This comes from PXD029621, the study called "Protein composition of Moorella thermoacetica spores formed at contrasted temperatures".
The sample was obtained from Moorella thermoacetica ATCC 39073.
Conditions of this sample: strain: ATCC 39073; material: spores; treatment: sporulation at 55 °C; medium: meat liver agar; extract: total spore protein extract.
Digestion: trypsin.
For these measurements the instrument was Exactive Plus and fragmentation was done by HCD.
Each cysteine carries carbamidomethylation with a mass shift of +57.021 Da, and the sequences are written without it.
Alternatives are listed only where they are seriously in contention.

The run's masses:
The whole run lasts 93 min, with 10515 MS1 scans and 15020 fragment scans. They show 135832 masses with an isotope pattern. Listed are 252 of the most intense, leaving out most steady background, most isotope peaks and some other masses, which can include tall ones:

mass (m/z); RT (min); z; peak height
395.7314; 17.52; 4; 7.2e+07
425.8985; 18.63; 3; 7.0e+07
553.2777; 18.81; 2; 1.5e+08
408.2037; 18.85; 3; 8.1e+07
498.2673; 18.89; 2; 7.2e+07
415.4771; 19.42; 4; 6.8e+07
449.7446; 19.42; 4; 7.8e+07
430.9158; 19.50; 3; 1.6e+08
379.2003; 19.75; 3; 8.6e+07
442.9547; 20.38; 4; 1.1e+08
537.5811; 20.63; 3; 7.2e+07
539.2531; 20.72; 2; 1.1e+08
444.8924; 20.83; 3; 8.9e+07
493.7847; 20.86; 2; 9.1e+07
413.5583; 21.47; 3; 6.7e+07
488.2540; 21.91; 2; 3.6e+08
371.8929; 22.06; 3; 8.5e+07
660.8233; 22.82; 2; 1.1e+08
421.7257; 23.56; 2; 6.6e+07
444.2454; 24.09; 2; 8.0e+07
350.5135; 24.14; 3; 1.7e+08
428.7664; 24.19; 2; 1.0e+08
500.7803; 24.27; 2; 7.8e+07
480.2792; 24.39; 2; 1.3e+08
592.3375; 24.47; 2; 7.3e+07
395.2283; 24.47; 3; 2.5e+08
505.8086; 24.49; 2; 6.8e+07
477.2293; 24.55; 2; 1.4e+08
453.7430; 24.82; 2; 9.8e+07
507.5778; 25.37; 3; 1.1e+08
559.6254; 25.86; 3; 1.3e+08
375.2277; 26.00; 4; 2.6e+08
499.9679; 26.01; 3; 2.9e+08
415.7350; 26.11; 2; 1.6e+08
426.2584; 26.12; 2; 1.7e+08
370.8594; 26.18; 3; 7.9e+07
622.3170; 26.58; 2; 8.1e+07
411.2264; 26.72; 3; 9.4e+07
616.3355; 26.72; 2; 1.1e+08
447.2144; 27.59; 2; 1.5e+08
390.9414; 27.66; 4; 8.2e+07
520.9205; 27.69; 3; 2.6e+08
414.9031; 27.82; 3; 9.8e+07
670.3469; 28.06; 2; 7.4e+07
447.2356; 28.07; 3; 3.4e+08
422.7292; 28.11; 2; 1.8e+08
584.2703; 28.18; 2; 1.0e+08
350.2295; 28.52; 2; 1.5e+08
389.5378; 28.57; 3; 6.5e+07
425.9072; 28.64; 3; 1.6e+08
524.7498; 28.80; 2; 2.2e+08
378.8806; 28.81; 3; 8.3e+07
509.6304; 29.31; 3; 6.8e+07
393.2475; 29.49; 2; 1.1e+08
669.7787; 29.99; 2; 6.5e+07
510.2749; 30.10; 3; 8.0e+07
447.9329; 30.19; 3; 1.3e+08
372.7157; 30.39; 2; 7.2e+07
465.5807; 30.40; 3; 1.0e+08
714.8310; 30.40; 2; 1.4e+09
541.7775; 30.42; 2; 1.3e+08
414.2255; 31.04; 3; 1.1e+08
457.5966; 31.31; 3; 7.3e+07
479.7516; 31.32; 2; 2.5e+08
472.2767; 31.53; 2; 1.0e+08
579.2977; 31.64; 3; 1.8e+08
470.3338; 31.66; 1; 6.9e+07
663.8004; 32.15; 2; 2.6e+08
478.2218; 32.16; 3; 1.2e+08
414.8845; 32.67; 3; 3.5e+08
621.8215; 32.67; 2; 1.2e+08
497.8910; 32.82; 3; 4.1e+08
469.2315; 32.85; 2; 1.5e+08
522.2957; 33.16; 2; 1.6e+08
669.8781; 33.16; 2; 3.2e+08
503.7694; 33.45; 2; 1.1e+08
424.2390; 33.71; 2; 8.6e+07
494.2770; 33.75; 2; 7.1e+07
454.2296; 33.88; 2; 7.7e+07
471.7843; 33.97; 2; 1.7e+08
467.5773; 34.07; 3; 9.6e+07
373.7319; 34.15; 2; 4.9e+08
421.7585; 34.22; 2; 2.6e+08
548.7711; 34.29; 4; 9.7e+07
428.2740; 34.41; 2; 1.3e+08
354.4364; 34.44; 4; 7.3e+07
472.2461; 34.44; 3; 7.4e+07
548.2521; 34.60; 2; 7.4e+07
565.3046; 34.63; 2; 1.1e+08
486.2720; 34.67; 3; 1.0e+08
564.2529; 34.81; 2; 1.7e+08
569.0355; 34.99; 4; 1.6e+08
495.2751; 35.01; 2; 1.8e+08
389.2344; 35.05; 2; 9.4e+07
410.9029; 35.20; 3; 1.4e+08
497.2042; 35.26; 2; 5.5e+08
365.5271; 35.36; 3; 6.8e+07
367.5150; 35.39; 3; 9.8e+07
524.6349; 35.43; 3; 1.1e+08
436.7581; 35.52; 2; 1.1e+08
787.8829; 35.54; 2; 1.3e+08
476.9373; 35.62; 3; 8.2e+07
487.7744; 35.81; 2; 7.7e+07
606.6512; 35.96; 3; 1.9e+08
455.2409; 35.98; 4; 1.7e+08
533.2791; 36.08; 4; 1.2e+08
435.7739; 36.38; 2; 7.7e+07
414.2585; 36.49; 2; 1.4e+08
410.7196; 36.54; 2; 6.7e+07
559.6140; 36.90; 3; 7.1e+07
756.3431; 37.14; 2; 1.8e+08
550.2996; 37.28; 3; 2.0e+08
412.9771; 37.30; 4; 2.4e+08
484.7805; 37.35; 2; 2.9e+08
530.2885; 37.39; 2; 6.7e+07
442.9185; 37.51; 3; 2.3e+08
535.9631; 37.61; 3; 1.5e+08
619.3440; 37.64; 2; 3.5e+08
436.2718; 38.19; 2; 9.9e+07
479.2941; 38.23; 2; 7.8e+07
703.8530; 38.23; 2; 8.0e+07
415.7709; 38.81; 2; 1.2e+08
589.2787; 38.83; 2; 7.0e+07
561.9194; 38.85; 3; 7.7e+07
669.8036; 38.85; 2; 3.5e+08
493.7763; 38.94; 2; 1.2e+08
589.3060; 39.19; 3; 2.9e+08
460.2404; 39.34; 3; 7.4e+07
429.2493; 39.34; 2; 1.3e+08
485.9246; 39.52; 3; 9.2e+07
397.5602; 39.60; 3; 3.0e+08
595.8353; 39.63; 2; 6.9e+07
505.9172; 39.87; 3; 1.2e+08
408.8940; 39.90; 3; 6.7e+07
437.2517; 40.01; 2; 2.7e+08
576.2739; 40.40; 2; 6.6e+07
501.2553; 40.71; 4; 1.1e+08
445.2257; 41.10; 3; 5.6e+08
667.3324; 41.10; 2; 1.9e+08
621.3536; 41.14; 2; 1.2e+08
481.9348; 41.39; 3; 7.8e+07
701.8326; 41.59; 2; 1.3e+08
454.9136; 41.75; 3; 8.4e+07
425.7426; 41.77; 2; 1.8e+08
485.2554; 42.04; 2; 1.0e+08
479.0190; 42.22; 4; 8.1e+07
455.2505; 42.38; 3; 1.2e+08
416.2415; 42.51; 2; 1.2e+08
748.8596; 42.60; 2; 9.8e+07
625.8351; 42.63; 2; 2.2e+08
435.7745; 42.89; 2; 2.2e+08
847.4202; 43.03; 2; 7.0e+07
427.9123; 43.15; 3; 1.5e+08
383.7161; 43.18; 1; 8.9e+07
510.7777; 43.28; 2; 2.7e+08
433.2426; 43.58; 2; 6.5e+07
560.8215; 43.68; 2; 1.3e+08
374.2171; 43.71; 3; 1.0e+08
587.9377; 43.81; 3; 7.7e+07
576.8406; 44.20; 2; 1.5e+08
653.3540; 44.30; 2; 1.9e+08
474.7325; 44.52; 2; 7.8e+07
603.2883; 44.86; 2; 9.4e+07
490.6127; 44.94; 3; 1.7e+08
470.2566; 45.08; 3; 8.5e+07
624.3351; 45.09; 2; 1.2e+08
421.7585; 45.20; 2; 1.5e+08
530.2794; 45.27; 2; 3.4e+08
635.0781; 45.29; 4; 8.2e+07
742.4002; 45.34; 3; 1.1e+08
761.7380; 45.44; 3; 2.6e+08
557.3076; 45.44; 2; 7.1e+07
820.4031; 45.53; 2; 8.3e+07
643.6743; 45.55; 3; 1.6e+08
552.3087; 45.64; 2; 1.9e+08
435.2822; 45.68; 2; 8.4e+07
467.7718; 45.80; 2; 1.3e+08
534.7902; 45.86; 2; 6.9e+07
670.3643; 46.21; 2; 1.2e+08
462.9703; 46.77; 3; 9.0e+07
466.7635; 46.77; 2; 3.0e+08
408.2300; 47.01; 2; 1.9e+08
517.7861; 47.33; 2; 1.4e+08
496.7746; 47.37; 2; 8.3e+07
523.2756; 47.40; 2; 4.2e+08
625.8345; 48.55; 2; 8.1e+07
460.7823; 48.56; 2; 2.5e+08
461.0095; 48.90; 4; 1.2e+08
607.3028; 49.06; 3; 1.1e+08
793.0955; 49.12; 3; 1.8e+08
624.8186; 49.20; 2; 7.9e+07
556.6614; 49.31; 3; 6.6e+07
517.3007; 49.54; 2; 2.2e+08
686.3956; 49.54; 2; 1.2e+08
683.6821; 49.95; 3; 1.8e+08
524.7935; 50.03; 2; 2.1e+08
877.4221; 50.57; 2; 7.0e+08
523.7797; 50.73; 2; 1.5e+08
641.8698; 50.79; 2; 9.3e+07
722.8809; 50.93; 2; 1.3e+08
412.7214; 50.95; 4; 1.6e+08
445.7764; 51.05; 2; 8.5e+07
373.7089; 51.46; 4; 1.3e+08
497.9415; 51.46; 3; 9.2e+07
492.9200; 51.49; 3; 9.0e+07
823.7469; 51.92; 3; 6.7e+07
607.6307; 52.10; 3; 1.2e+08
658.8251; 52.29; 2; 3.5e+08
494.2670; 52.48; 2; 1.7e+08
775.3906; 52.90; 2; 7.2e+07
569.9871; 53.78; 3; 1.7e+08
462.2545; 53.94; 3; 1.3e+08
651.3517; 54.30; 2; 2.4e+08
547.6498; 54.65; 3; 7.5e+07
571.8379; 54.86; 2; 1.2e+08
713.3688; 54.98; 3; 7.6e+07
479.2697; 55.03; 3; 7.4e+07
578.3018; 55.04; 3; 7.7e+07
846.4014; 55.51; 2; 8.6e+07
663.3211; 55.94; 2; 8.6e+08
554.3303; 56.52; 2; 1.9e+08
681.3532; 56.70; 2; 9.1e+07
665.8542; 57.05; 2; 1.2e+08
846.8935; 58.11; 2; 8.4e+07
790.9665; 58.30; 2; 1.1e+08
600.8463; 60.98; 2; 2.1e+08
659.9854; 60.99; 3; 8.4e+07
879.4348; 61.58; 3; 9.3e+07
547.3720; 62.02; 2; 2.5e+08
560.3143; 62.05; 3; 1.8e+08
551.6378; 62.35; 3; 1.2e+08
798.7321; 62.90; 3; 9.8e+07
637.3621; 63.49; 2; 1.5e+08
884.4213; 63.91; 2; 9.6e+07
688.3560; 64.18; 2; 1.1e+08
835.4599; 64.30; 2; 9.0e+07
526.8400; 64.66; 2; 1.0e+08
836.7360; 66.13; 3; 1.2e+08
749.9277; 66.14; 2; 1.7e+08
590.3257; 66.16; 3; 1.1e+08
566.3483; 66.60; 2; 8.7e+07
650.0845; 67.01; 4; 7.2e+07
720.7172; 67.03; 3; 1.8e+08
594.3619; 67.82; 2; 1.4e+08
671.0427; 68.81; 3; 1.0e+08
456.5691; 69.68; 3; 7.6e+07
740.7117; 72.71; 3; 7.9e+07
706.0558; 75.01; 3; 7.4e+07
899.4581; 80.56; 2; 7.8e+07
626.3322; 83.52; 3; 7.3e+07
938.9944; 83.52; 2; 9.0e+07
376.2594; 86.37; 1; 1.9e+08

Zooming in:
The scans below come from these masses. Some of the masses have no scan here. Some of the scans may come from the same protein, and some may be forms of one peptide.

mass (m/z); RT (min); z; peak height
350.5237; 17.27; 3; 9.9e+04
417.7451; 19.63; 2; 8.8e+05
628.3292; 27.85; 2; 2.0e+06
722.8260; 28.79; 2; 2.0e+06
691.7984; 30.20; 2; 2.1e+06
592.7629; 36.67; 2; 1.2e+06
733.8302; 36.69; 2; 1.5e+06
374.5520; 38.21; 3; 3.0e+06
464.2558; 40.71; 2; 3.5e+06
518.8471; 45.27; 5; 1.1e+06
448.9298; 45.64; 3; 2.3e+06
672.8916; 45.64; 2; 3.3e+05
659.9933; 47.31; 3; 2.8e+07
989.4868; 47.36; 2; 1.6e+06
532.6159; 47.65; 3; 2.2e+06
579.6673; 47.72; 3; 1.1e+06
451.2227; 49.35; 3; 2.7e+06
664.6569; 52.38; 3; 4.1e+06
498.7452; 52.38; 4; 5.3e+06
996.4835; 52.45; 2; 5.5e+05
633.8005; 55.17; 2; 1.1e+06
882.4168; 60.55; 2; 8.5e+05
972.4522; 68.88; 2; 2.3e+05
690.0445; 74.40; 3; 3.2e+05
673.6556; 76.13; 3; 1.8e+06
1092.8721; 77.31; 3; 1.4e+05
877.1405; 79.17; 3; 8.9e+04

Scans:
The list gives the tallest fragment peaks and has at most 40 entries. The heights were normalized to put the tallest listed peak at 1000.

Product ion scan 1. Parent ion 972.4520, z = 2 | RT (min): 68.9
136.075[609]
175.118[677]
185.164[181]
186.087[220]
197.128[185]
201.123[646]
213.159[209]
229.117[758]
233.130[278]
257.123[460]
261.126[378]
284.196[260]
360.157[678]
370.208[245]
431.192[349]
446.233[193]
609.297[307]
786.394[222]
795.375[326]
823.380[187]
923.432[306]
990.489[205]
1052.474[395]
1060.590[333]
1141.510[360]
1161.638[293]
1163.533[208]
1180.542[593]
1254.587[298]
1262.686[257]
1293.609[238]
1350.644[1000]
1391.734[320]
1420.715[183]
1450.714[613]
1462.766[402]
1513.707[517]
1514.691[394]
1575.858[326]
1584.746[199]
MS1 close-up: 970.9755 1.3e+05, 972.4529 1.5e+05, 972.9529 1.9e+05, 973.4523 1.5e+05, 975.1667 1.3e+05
Peptide call: DIMAYGLQEQWYEAAR - 0.99
From: 4Fe-4S ferredoxin, iron-sulfur binding protein (Moth_1453, Q2RIH6)
What each peak is: 136.075 immonium Y, 175.118 y1, 201.123 a2, 229.117 b2, 360.157 b3, 431.192 b4, 446.233 y4, 609.297 y5, 795.375 y6, 923.432 y7, 1052.474 y8, 1180.542 y9, 1293.609 y10, 1350.644 y11, 1513.707 y12, 1584.746 y13

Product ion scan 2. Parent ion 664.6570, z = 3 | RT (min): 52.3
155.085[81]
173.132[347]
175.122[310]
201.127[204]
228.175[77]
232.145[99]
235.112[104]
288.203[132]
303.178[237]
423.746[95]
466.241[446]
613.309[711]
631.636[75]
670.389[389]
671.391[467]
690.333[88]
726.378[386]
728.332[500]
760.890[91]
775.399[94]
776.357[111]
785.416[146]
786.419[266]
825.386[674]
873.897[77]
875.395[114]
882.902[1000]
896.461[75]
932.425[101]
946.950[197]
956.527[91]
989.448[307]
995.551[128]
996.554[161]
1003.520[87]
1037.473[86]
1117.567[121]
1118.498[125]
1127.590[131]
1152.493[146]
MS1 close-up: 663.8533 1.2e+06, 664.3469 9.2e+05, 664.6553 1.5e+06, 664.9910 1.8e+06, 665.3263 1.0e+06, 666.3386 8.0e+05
Peptide call: VKDFREVEGGFDFYAGR - 0.99
From: NADP(+)-dependent formate dehydrogenase subunit beta (fdhB, P77907)
What each peak is: 303.178 y3, 466.241 y4, 613.309 y5, 631.636 y16^3+, 690.333 b12^2+, 728.332 y6, 825.386 y14^2+, 873.897 y15-18^2+, 882.902 y15^2+, 932.425 y8, 946.950 y16^2+, 989.448 y9, 1003.520 b8, 1117.567 b10, 1118.498 y10

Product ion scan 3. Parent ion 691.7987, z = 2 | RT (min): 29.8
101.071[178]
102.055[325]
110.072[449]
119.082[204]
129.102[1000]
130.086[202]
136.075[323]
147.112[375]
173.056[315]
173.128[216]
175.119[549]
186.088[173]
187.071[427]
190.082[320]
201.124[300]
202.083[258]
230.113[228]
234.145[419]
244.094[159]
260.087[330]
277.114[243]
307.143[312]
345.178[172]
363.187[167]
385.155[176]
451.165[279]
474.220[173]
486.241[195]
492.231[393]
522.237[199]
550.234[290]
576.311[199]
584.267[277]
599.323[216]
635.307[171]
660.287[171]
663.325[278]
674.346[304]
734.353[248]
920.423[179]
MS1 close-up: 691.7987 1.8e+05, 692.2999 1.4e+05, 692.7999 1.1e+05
Peptide call: VGM[+15.9949]M[+15.9949]VLAGEGESNG - 0.99
From: NADP(+)-dependent formate dehydrogenase subunit beta (fdhB, P77907)
What each peak is: 102.055 immonium E, 129.102 a2, 173.056 y2-17, 190.082 y2, 244.094 internal GEG, 260.087 y3-17, 277.114 y3, 451.165 b4, 522.237 a5, 550.234 b5, 599.323 b6-64, 663.325 b6, 734.353 b7, 920.423 b9

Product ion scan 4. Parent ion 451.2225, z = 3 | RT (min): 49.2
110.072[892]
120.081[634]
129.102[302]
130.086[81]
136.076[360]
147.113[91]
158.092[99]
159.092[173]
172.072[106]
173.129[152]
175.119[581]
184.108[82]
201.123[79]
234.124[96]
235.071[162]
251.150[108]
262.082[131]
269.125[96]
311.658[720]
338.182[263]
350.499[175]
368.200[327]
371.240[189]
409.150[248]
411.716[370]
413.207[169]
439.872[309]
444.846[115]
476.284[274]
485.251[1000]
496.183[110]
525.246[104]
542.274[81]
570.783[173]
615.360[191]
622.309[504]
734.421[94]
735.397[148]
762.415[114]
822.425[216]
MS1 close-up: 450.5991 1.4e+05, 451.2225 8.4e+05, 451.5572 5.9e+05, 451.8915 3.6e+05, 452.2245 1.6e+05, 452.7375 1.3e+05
Peptide call: NPGNFSLHFYR - 0.99
From: 4Fe-4S ferredoxin, iron-sulfur binding protein (Moth_1453, Q2RIH6)
What each peak is: 110.072 immonium H, 120.081 immonium F, 136.076 immonium Y, 158.092 y1-17, 172.072 internal GN, 173.129 internal SL-28, 175.119 y1, 184.108 a2, 201.123 internal SL, 251.150 internal LH, 269.125 b3, 311.658 y4^2+, 338.182 y2, 368.200 y5^2+, 411.716 y6^2+, 413.207 y10^3+, 485.251 y3, 542.274 y8^2+, 570.783 y9^2+, 622.309 y4, 735.397 y5, 822.425 y6

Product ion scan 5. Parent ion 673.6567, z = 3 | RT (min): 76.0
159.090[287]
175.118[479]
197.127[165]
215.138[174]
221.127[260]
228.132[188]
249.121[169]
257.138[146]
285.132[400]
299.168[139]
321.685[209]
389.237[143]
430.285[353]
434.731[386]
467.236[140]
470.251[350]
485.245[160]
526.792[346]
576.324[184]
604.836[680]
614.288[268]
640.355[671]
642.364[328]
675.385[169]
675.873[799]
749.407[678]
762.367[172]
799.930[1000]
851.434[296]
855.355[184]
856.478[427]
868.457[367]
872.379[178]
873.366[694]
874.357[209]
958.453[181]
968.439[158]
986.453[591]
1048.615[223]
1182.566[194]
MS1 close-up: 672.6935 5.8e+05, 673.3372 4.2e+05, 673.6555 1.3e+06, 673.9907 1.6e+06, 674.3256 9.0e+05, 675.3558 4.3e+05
Peptide call: QGTTSPTVEDELDAWLEK - 0.60
From: NADP(+)-dependent formate dehydrogenase subunit beta (fdhB, P77907), if the peptide is right
What each peak is: 159.090 immonium W, 389.237 y3

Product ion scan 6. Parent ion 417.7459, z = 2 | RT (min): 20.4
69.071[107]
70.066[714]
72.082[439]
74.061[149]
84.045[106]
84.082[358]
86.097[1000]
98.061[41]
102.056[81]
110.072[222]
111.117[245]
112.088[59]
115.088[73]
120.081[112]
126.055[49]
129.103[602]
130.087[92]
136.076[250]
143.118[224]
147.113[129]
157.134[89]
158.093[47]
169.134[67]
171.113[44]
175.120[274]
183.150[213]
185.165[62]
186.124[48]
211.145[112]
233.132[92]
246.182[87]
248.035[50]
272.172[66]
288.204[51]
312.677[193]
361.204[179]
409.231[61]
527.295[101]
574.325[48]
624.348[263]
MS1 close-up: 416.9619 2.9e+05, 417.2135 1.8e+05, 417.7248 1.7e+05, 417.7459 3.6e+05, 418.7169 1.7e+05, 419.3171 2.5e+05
Peptide call: LPPPTPGR - 0.95
From: 4Fe-4S ferredoxin, iron-sulfur binding protein (Moth_1453, Q2RIH6)
What each peak is: 70.066 immonium P, 74.061 immonium T, 86.097 immonium L/I, 112.088 immonium R-17, 158.093 y1-17, 175.120 y1, 183.150 a2, 211.145 b2, 312.677 y6^2+, 361.204 y7^2+, 409.231 p-17^2+, 527.295 y5, 624.348 y6

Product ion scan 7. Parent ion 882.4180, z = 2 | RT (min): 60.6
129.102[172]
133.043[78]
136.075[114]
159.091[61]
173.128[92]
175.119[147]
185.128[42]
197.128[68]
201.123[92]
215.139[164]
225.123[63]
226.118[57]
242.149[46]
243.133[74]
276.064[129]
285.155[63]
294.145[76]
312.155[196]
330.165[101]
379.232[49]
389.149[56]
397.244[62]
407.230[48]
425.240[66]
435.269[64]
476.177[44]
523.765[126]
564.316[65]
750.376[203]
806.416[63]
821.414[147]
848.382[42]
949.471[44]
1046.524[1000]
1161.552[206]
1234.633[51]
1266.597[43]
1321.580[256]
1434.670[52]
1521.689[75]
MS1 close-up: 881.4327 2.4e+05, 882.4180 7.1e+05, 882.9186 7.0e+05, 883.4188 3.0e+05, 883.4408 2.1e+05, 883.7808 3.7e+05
Peptide call: ELSLCDPQAGEEFLR - 0.99
From: 4Fe-4S ferredoxin, iron-sulfur binding protein (Moth_1453, Q2RIH6)
What each peak is: 133.043 immonium C(cam), 173.128 internal LS-28, 175.119 y1, 201.123 internal LS, 215.139 a2, 225.123 b2-18, 226.118 internal PQ, 243.133 b2, 276.064 internal CD, 312.155 b3-18, 330.165 b3, 389.149 internal LCD, 425.240 b4-18, 435.269 y3, 476.177 internal SLCD, 523.765 y9^2+, 564.316 y4, 750.376 y6, 821.414 y7, 949.471 y8, 1046.524 y9, 1161.552 y10, 1321.580 y11, 1434.670 y12, 1521.689 y13

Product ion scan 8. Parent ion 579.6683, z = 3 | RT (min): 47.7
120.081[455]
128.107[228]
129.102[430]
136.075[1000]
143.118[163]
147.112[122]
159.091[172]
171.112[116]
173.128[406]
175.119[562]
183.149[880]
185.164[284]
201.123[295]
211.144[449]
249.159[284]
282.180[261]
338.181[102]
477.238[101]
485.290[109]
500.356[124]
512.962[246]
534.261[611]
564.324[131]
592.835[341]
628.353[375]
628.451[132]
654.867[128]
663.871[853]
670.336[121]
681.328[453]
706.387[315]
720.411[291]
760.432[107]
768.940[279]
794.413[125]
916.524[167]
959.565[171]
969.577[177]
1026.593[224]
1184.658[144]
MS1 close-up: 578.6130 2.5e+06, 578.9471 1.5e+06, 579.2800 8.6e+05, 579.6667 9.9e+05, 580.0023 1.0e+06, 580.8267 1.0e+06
Peptide call: VTPLAAGTGPEDKLLVR - 0.99
From: 4Fe-4S ferredoxin, iron-sulfur binding protein (Moth_1453, Q2RIH6)
What each peak is: 173.128 a2, 175.119 y1, 201.123 b2, 282.180 internal PLA, 485.290 y8^2+, 500.356 y4, 512.962 y15^3+, 564.324 y10^2+, 592.835 y11^2+, 628.353 y12^2+, 628.451 y5, 654.867 y13-18^2+, 663.871 y13^2+, 720.411 y14^2+, 760.432 y15-17^2+, 768.940 y15^2+, 969.577 y8, 1026.593 y9, 1184.658 y11

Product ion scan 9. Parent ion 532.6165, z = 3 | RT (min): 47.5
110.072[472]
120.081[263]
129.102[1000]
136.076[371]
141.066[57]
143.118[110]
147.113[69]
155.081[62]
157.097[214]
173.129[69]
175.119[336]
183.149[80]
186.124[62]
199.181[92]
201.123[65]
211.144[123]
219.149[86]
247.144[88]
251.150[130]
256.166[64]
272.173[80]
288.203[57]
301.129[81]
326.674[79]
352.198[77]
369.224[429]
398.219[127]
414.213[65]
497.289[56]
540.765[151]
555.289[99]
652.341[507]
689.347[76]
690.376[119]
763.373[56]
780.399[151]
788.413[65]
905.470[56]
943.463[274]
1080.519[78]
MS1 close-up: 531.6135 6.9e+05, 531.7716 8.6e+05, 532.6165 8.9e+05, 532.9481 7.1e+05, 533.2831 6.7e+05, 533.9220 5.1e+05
Peptide call: GVVFLHYQPGEPPR - 0.99
From: 4Fe-4S ferredoxin, iron-sulfur binding protein (Moth_1453, Q2RIH6)
What each peak is: 110.072 immonium H, 120.081 immonium F, 129.102 a2, 136.076 immonium Y, 155.081 internal PG, 157.097 b2, 175.119 y1, 219.149 internal VF-28, 247.144 internal VF, 251.150 internal LH, 256.166 b3, 272.173 y2, 301.129 internal HY, 326.674 y6^2+, 352.198 y3-17, 369.224 y3, 398.219 internal FLH, 414.213 internal LHY, 497.289 internal VFLH, 540.765 y9^2+, 555.289 y5, 652.341 y6, 763.373 y7-17, 780.399 y7, 943.463 y8, 1080.519 y9

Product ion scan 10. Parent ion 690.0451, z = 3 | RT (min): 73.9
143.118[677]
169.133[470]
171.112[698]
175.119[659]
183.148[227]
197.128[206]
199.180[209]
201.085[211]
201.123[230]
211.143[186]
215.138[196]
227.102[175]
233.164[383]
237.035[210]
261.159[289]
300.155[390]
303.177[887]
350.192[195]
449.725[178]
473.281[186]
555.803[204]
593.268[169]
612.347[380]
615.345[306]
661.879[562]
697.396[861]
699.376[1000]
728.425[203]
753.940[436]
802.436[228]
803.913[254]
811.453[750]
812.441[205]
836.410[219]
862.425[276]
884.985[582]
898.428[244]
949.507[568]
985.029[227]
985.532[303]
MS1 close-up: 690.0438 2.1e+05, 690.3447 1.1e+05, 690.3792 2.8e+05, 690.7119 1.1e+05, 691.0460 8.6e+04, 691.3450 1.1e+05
Peptide call: VAEFDLAVLATGLRPPDGAR - 0.99
From: 4Fe-4S ferredoxin, iron-sulfur binding protein (Moth_1453, Q2RIH6)
What each peak is: 143.118 a2, 171.112 b2, 175.119 y1, 201.085 internal AE, 300.155 b3, 303.177 y3, 555.803 y11^2+, 612.347 y12^2+, 661.879 y13^2+, 697.396 y14^2+, 753.940 y15^2+, 811.453 y16^2+, 884.985 y17^2+, 949.507 y18^2+, 985.029 y19^2+, 985.532 y19^2+ iso1

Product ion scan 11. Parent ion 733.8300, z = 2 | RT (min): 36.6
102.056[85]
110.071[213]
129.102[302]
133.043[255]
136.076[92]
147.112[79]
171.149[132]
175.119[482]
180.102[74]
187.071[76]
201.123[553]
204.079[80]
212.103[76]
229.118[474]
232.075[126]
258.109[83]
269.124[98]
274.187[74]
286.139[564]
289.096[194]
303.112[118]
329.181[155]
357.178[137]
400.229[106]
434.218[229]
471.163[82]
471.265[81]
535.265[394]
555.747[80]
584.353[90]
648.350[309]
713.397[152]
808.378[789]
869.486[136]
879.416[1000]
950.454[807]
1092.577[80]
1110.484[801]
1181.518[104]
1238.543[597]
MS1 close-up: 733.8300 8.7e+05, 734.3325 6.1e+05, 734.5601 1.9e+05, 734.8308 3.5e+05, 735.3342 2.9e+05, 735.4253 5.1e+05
Peptide call: VEGACAACLTCVR - 0.99
From: 4Fe-4S ferredoxin, iron-sulfur binding protein (Moth_1453, Q2RIH6)
What each peak is: 102.056 immonium E, 133.043 immonium C(cam), 175.119 y1, 187.071 internal EG, 201.123 a2, 204.079 internal AC-28, 229.118 b2, 232.075 internal AC, 258.109 internal EGA, 274.187 y2, 286.139 b3, 289.096 internal GAC, 303.112 internal ACA, 329.181 a4, 357.178 b4, 434.218 y3, 535.265 y4, 555.747 y9^2+, 648.350 y5, 808.378 y6, 879.416 y7, 950.454 y8, 1110.484 y9, 1181.518 y10, 1238.543 y11

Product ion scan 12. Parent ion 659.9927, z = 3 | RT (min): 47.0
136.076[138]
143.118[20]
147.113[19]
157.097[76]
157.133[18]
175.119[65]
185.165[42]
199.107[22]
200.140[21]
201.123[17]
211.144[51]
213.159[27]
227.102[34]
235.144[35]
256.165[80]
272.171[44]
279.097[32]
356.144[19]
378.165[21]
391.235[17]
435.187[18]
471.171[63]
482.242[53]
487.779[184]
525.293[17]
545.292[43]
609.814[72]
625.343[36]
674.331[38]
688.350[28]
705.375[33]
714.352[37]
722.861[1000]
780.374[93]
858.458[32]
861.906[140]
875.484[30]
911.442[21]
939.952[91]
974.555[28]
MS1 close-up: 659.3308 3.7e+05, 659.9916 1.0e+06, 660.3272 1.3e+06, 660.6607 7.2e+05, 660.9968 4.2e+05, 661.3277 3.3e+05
Peptide call: VGVYDPEEDVGIYGGRPR - 0.99
From: NADP(+)-dependent formate dehydrogenase subunit beta (fdhB, P77907)
What each peak is: 136.076 immonium Y, 157.097 b2, 175.119 y1, 199.107 internal PE-28, 227.102 internal PE, 256.165 b3, 272.171 y2, 279.097 internal YD, 356.144 internal PEE, 378.165 internal VYD, 435.187 internal GVYD, 471.171 internal DPEE, 487.779 y9^2+, 525.293 y5-17, 545.292 y10^2+, 609.814 y11^2+, 674.331 y12^2+, 688.350 y6-17, 705.375 y6, 714.352 y13-17^2+, 722.861 y13^2+, 780.374 y14^2+, 858.458 y8-17, 861.906 y15^2+, 875.484 y8, 911.442 y16^2+, 939.952 y17^2+, 974.555 y9

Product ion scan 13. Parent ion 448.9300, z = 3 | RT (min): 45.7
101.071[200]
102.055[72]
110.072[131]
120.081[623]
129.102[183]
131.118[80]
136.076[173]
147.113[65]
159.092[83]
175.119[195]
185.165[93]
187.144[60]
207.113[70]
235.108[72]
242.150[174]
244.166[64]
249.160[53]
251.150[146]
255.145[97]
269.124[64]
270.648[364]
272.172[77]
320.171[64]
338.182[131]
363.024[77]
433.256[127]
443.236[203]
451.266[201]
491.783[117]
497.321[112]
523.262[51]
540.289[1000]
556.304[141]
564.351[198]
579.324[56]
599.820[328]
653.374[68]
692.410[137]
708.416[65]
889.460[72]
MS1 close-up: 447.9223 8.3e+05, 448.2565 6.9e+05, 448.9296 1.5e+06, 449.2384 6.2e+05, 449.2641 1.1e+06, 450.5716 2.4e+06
Peptide call: IHSIIQLPGNPR - 0.99
From: 4Fe-4S ferredoxin, iron-sulfur binding protein (Moth_1453, Q2RIH6)
What each peak is: 101.071 immonium Q, 110.072 immonium H, 175.119 y1, 242.150 internal IQ, 251.150 b2, 255.145 y2-17, 269.124 internal PGN, 270.648 y5^2+, 272.172 y2, 320.171 b3-18, 338.182 b3, 433.256 b4-18, 443.236 y4, 451.266 b4, 523.262 y5-17, 540.289 y5, 564.351 b5, 653.374 y6, 692.410 b6

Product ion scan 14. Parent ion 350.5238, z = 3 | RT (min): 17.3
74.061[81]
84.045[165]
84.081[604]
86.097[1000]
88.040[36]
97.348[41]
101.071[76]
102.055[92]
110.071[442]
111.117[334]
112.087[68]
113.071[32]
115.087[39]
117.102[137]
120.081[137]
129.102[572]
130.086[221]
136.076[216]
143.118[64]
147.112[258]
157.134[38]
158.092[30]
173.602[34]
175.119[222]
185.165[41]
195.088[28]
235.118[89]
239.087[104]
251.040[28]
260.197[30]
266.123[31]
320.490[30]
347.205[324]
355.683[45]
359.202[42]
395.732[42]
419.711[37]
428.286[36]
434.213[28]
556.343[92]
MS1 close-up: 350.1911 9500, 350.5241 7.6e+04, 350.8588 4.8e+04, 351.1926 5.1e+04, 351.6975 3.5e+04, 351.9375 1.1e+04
Peptide call: VCPHGAPAIK - 0.99
From: 4Fe-4S ferredoxin, iron-sulfur binding protein (Moth_1453, Q2RIH6)
What each peak is: 74.061 y1^2+, 84.081 immonium K-17, 86.097 immonium L/I, 110.071 immonium H, 129.102 y1-18, 130.086 y1-17, 147.112 y1, 195.088 internal HG, 235.118 internal PH, 260.197 y2, 266.123 internal HGA, 347.205 y7^2+, 395.732 y8^2+, 428.286 y4, 556.343 y6

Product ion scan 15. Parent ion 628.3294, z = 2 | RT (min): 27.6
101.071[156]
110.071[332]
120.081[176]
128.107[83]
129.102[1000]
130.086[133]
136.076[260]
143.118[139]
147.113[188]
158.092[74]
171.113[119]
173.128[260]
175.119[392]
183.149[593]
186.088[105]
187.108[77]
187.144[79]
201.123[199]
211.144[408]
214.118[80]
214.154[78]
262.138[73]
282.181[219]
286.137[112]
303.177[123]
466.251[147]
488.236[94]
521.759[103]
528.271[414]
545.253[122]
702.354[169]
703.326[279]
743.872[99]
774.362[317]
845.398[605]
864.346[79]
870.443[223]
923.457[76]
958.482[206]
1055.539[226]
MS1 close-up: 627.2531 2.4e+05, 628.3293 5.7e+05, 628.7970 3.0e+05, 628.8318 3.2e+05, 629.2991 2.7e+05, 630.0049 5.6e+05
Relative to scan 8, the neutral mass is about 481.34 Da lighter. The peaks in common include scan 8's b2. Shifted by that mass, divided by the ion's charge: that scan's y5 to 147.113 (y1 here), y8 to 488.236 (y4 here), y9 to 545.253 (y5 here), y11 to 703.326 (y7 here), y15^2+ to 528.271 (y11^2+ here).
Peptide call: VTPLAAGTGPEDK - 0.99
From: 4Fe-4S ferredoxin, iron-sulfur binding protein (Moth_1453, Q2RIH6)
What each peak is: 129.102 y1-18, 130.086 y1-17, 147.113 y1, 173.128 a2, 201.123 b2, 262.138 y2, 282.181 internal PLA, 488.236 y4, 528.271 y11^2+, 545.253 y5, 703.326 y7, 774.362 y8, 845.398 y9, 958.482 y10, 1055.539 y11

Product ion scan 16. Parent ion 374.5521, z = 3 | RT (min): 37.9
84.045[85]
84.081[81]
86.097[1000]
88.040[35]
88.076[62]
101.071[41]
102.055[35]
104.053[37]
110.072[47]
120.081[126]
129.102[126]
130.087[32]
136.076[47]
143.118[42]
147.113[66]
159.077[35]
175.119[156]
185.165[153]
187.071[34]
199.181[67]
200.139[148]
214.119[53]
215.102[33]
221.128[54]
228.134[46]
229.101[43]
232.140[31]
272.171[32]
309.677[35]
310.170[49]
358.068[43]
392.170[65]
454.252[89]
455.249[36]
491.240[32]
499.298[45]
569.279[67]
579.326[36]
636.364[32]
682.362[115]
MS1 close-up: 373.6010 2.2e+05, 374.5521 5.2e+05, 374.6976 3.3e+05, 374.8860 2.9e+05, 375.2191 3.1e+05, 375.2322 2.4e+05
Peptide call: IVNILDHAAR - 0.99
From: 4Fe-4S ferredoxin, iron-sulfur binding protein (Moth_1453, Q2RIH6)
What each peak is: 86.097 immonium L/I, 88.040 immonium D, 110.072 immonium H, 175.119 y1, 185.165 a2, 200.139 internal NI-28, 214.119 internal VN, 228.134 internal NI, 454.252 y4, 455.249 y8^2+, 569.279 y5, 682.362 y6

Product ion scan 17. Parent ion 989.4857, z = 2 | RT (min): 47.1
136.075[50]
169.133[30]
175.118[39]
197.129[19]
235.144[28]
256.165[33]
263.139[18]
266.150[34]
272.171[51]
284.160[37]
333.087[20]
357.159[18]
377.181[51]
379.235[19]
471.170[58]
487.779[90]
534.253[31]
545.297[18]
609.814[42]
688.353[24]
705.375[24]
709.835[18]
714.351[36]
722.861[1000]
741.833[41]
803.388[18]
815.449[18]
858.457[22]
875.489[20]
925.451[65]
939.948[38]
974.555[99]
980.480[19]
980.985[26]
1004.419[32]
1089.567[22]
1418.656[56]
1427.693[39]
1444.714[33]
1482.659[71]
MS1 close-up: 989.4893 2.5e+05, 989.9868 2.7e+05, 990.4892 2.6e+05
Same neutral mass as scan 12, in a different charge state and at about the same time. Recurring here: scan 12's y6, y8, y9, y9^2+, y10^2+, y11^2+, y13^2+ and y17^2+.
Peptide call: VGVYDPEEDVGIYGGRPR - 0.99
From: NADP(+)-dependent formate dehydrogenase subunit beta (fdhB, P77907)
What each peak is: 136.075 immonium Y, 175.118 y1, 235.144 internal VY-28, 256.165 b3, 263.139 internal VY, 272.171 y2, 471.170 internal DPEE, 487.779 y9^2+, 534.253 b5, 545.297 y10^2+, 609.814 y11^2+, 688.353 y6-17, 705.375 y6, 714.351 y13-17^2+, 722.861 y13^2+, 858.457 y8-17, 875.489 y8, 939.948 y17^2+, 974.555 y9, 980.480 p-18^2+, 980.985 p-18^2+ iso1, 1004.419 b9, 1418.656 b13-18, 1427.693 y13-17, 1444.714 y13

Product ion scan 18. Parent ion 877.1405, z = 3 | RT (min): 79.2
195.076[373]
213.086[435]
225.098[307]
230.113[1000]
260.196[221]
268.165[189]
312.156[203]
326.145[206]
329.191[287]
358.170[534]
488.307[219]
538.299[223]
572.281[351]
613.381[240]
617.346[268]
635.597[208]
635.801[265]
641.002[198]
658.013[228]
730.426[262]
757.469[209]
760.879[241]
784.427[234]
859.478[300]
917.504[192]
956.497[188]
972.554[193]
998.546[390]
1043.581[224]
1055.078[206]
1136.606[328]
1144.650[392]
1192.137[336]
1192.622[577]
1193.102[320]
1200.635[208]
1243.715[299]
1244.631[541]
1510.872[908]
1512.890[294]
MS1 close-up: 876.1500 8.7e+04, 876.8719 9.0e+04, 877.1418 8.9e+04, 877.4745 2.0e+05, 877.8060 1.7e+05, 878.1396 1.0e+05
Peptide call: TQQYLYGQHPAVVTALELEDLLK - 0.90
From: 4Fe-4S ferredoxin, iron-sulfur binding protein (Moth_1453, Q2RIH6)
What each peak is: 213.086 b2-17, 230.113 b2, 260.196 y2, 268.165 internal PAV, 358.170 b3, 488.307 y4, 617.346 y5, 635.801 b11-17^2+, 730.426 y6, 859.478 y7, 972.554 y8, 998.546 y18^2+, 1043.581 y9, 1055.078 y19^2+, 1136.606 y20^2+, 1144.650 y10, 1192.137 y21-17^2+, 1200.635 y21^2+, 1243.715 y11, 1510.872 y14

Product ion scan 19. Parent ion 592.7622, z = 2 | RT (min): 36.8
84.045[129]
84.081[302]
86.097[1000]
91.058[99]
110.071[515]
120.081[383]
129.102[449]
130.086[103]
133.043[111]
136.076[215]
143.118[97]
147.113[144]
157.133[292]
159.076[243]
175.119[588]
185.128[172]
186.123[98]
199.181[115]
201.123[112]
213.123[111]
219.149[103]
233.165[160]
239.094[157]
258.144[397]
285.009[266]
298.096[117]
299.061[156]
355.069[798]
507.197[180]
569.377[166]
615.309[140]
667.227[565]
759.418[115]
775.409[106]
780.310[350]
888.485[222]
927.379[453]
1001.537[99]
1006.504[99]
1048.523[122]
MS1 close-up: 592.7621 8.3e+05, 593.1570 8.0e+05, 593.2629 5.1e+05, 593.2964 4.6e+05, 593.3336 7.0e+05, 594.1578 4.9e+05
Peptide call: TGVFICGCDR - 0.99
From: 4Fe-4S ferredoxin, iron-sulfur binding protein (Moth_1453, Q2RIH6)
What each peak is: 86.097 immonium L/I, 120.081 immonium F, 133.043 immonium C(cam), 159.076 b2, 175.119 y1, 258.144 b3, 507.197 y4, 667.227 y5, 780.310 y6, 927.379 y7

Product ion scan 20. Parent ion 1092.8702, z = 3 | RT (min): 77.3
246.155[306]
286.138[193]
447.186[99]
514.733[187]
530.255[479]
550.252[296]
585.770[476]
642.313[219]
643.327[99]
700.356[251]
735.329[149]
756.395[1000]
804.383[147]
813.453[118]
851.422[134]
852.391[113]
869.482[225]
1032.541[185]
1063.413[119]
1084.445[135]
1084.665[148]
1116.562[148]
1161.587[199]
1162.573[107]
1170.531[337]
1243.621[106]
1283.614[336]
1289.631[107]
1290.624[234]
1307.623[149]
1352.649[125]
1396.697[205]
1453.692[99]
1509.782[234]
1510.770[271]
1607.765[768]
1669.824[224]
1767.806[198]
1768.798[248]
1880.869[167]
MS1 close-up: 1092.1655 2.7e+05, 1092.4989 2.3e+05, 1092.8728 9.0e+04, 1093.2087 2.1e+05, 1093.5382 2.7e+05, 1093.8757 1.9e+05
Peptide call: EGREEELNAAALILCPGYEEYLPANLDAR - 0.99
From: 4Fe-4S ferredoxin, iron-sulfur binding protein (Moth_1453, Q2RIH6)
What each peak is: 246.155 y2, 447.186 internal PGYE, 514.733 b9^2+, 550.252 b10^2+, 585.770 b11^2+, 642.313 b12^2+, 756.395 y7, 804.383 y14^2+, 869.482 y8, 1032.541 y9, 1161.587 y10, 1170.531 b11, 1283.614 b12, 1290.624 y11, 1396.697 b13, 1453.692 y12, 1509.782 b14, 1607.765 y14, 1669.824 b15, 1767.806 y15, 1768.798 y15 iso1, 1880.869 y16

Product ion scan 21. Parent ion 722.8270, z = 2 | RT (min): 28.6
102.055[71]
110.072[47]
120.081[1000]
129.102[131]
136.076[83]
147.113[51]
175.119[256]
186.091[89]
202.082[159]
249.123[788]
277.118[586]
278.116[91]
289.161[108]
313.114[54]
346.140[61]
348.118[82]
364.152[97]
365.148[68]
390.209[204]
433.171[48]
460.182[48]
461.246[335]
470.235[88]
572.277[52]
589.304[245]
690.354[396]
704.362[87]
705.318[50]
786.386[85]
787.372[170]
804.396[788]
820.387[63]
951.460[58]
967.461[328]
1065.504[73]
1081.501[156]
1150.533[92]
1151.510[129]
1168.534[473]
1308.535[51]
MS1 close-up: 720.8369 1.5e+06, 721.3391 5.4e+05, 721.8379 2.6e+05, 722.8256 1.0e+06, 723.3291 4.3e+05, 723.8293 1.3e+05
Peptide call: no peptide assigned

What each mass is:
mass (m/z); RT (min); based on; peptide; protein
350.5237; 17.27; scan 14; VCPHGAPAIK; 4Fe-4S ferredoxin, iron-sulfur binding protein (Q2RIH6)
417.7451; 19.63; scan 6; LPPPTPGR; 4Fe-4S ferredoxin, iron-sulfur binding protein (Q2RIH6)
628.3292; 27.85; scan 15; VTPLAAGTGPEDK; 4Fe-4S ferredoxin, iron-sulfur binding protein (Q2RIH6)
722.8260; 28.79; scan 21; unlabelled; -
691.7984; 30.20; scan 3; VGM[+15.9949]M[+15.9949]VLAGEGESNG; fdhB
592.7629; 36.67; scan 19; TGVFICGCDR; 4Fe-4S ferredoxin, iron-sulfur binding protein (Q2RIH6)
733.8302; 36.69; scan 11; VEGACAACLTCVR; 4Fe-4S ferredoxin, iron-sulfur binding protein (Q2RIH6)
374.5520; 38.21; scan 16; IVNILDHAAR; 4Fe-4S ferredoxin, iron-sulfur binding protein (Q2RIH6)
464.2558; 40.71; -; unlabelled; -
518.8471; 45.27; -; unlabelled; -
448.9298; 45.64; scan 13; IHSIIQLPGNPR; 4Fe-4S ferredoxin, iron-sulfur binding protein (Q2RIH6)
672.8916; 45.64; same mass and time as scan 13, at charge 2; IHSIIQLPGNPR; 4Fe-4S ferredoxin, iron-sulfur binding protein (Q2RIH6)
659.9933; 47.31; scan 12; VGVYDPEEDVGIYGGRPR; fdhB
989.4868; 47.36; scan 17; VGVYDPEEDVGIYGGRPR; fdhB
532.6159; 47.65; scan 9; GVVFLHYQPGEPPR; 4Fe-4S ferredoxin, iron-sulfur binding protein (Q2RIH6)
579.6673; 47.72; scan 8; VTPLAAGTGPEDKLLVR; 4Fe-4S ferredoxin, iron-sulfur binding protein (Q2RIH6)
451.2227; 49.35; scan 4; NPGNFSLHFYR; 4Fe-4S ferredoxin, iron-sulfur binding protein (Q2RIH6)
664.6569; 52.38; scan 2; VKDFREVEGGFDFYAGR; fdhB
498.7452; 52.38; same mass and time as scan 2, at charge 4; VKDFREVEGGFDFYAGR; fdhB
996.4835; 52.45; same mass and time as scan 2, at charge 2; VKDFREVEGGFDFYAGR; fdhB
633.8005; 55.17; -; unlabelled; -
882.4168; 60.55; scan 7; ELSLCDPQAGEEFLR; 4Fe-4S ferredoxin, iron-sulfur binding protein (Q2RIH6)
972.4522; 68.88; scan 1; DIMAYGLQEQWYEAAR; 4Fe-4S ferredoxin, iron-sulfur binding protein (Q2RIH6)
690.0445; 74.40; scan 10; VAEFDLAVLATGLRPPDGAR; 4Fe-4S ferredoxin, iron-sulfur binding protein (Q2RIH6)
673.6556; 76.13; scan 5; QGTTSPTVEDELDAWLEK (uncertain); fdhB, if the peptide is right
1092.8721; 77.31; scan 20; EGREEELNAAALILCPGYEEYLPANLDAR; 4Fe-4S ferredoxin, iron-sulfur binding protein (Q2RIH6)
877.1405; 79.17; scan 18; TQQYLYGQHPAVVTALELEDLLK; 4Fe-4S ferredoxin, iron-sulfur binding protein (Q2RIH6)

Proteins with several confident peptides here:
- Scans 1, 4, 6, 7, 8, 9, 10, 11, 13, 14, 15, 16, 18, 19 and 20: 15 peptides of 4Fe-4S ferredoxin, iron-sulfur binding protein (Moth_1453, Q2RIH6). These scans cover residues 97-136, 254-265, 279-298, 385-394, 419-433, 473-482, 636-658, 716-731, 734-764, 871-893 and 1055-1062 of its 1067 residues.
- Scans 2, 3, 12 and 17: 3 peptides of NADP(+)-dependent formate dehydrogenase subunit beta (fdhB, P77907). These scans cover residues 637-654, 666-682 and 694-707 of its 707 residues. Scan 5 may belong here too.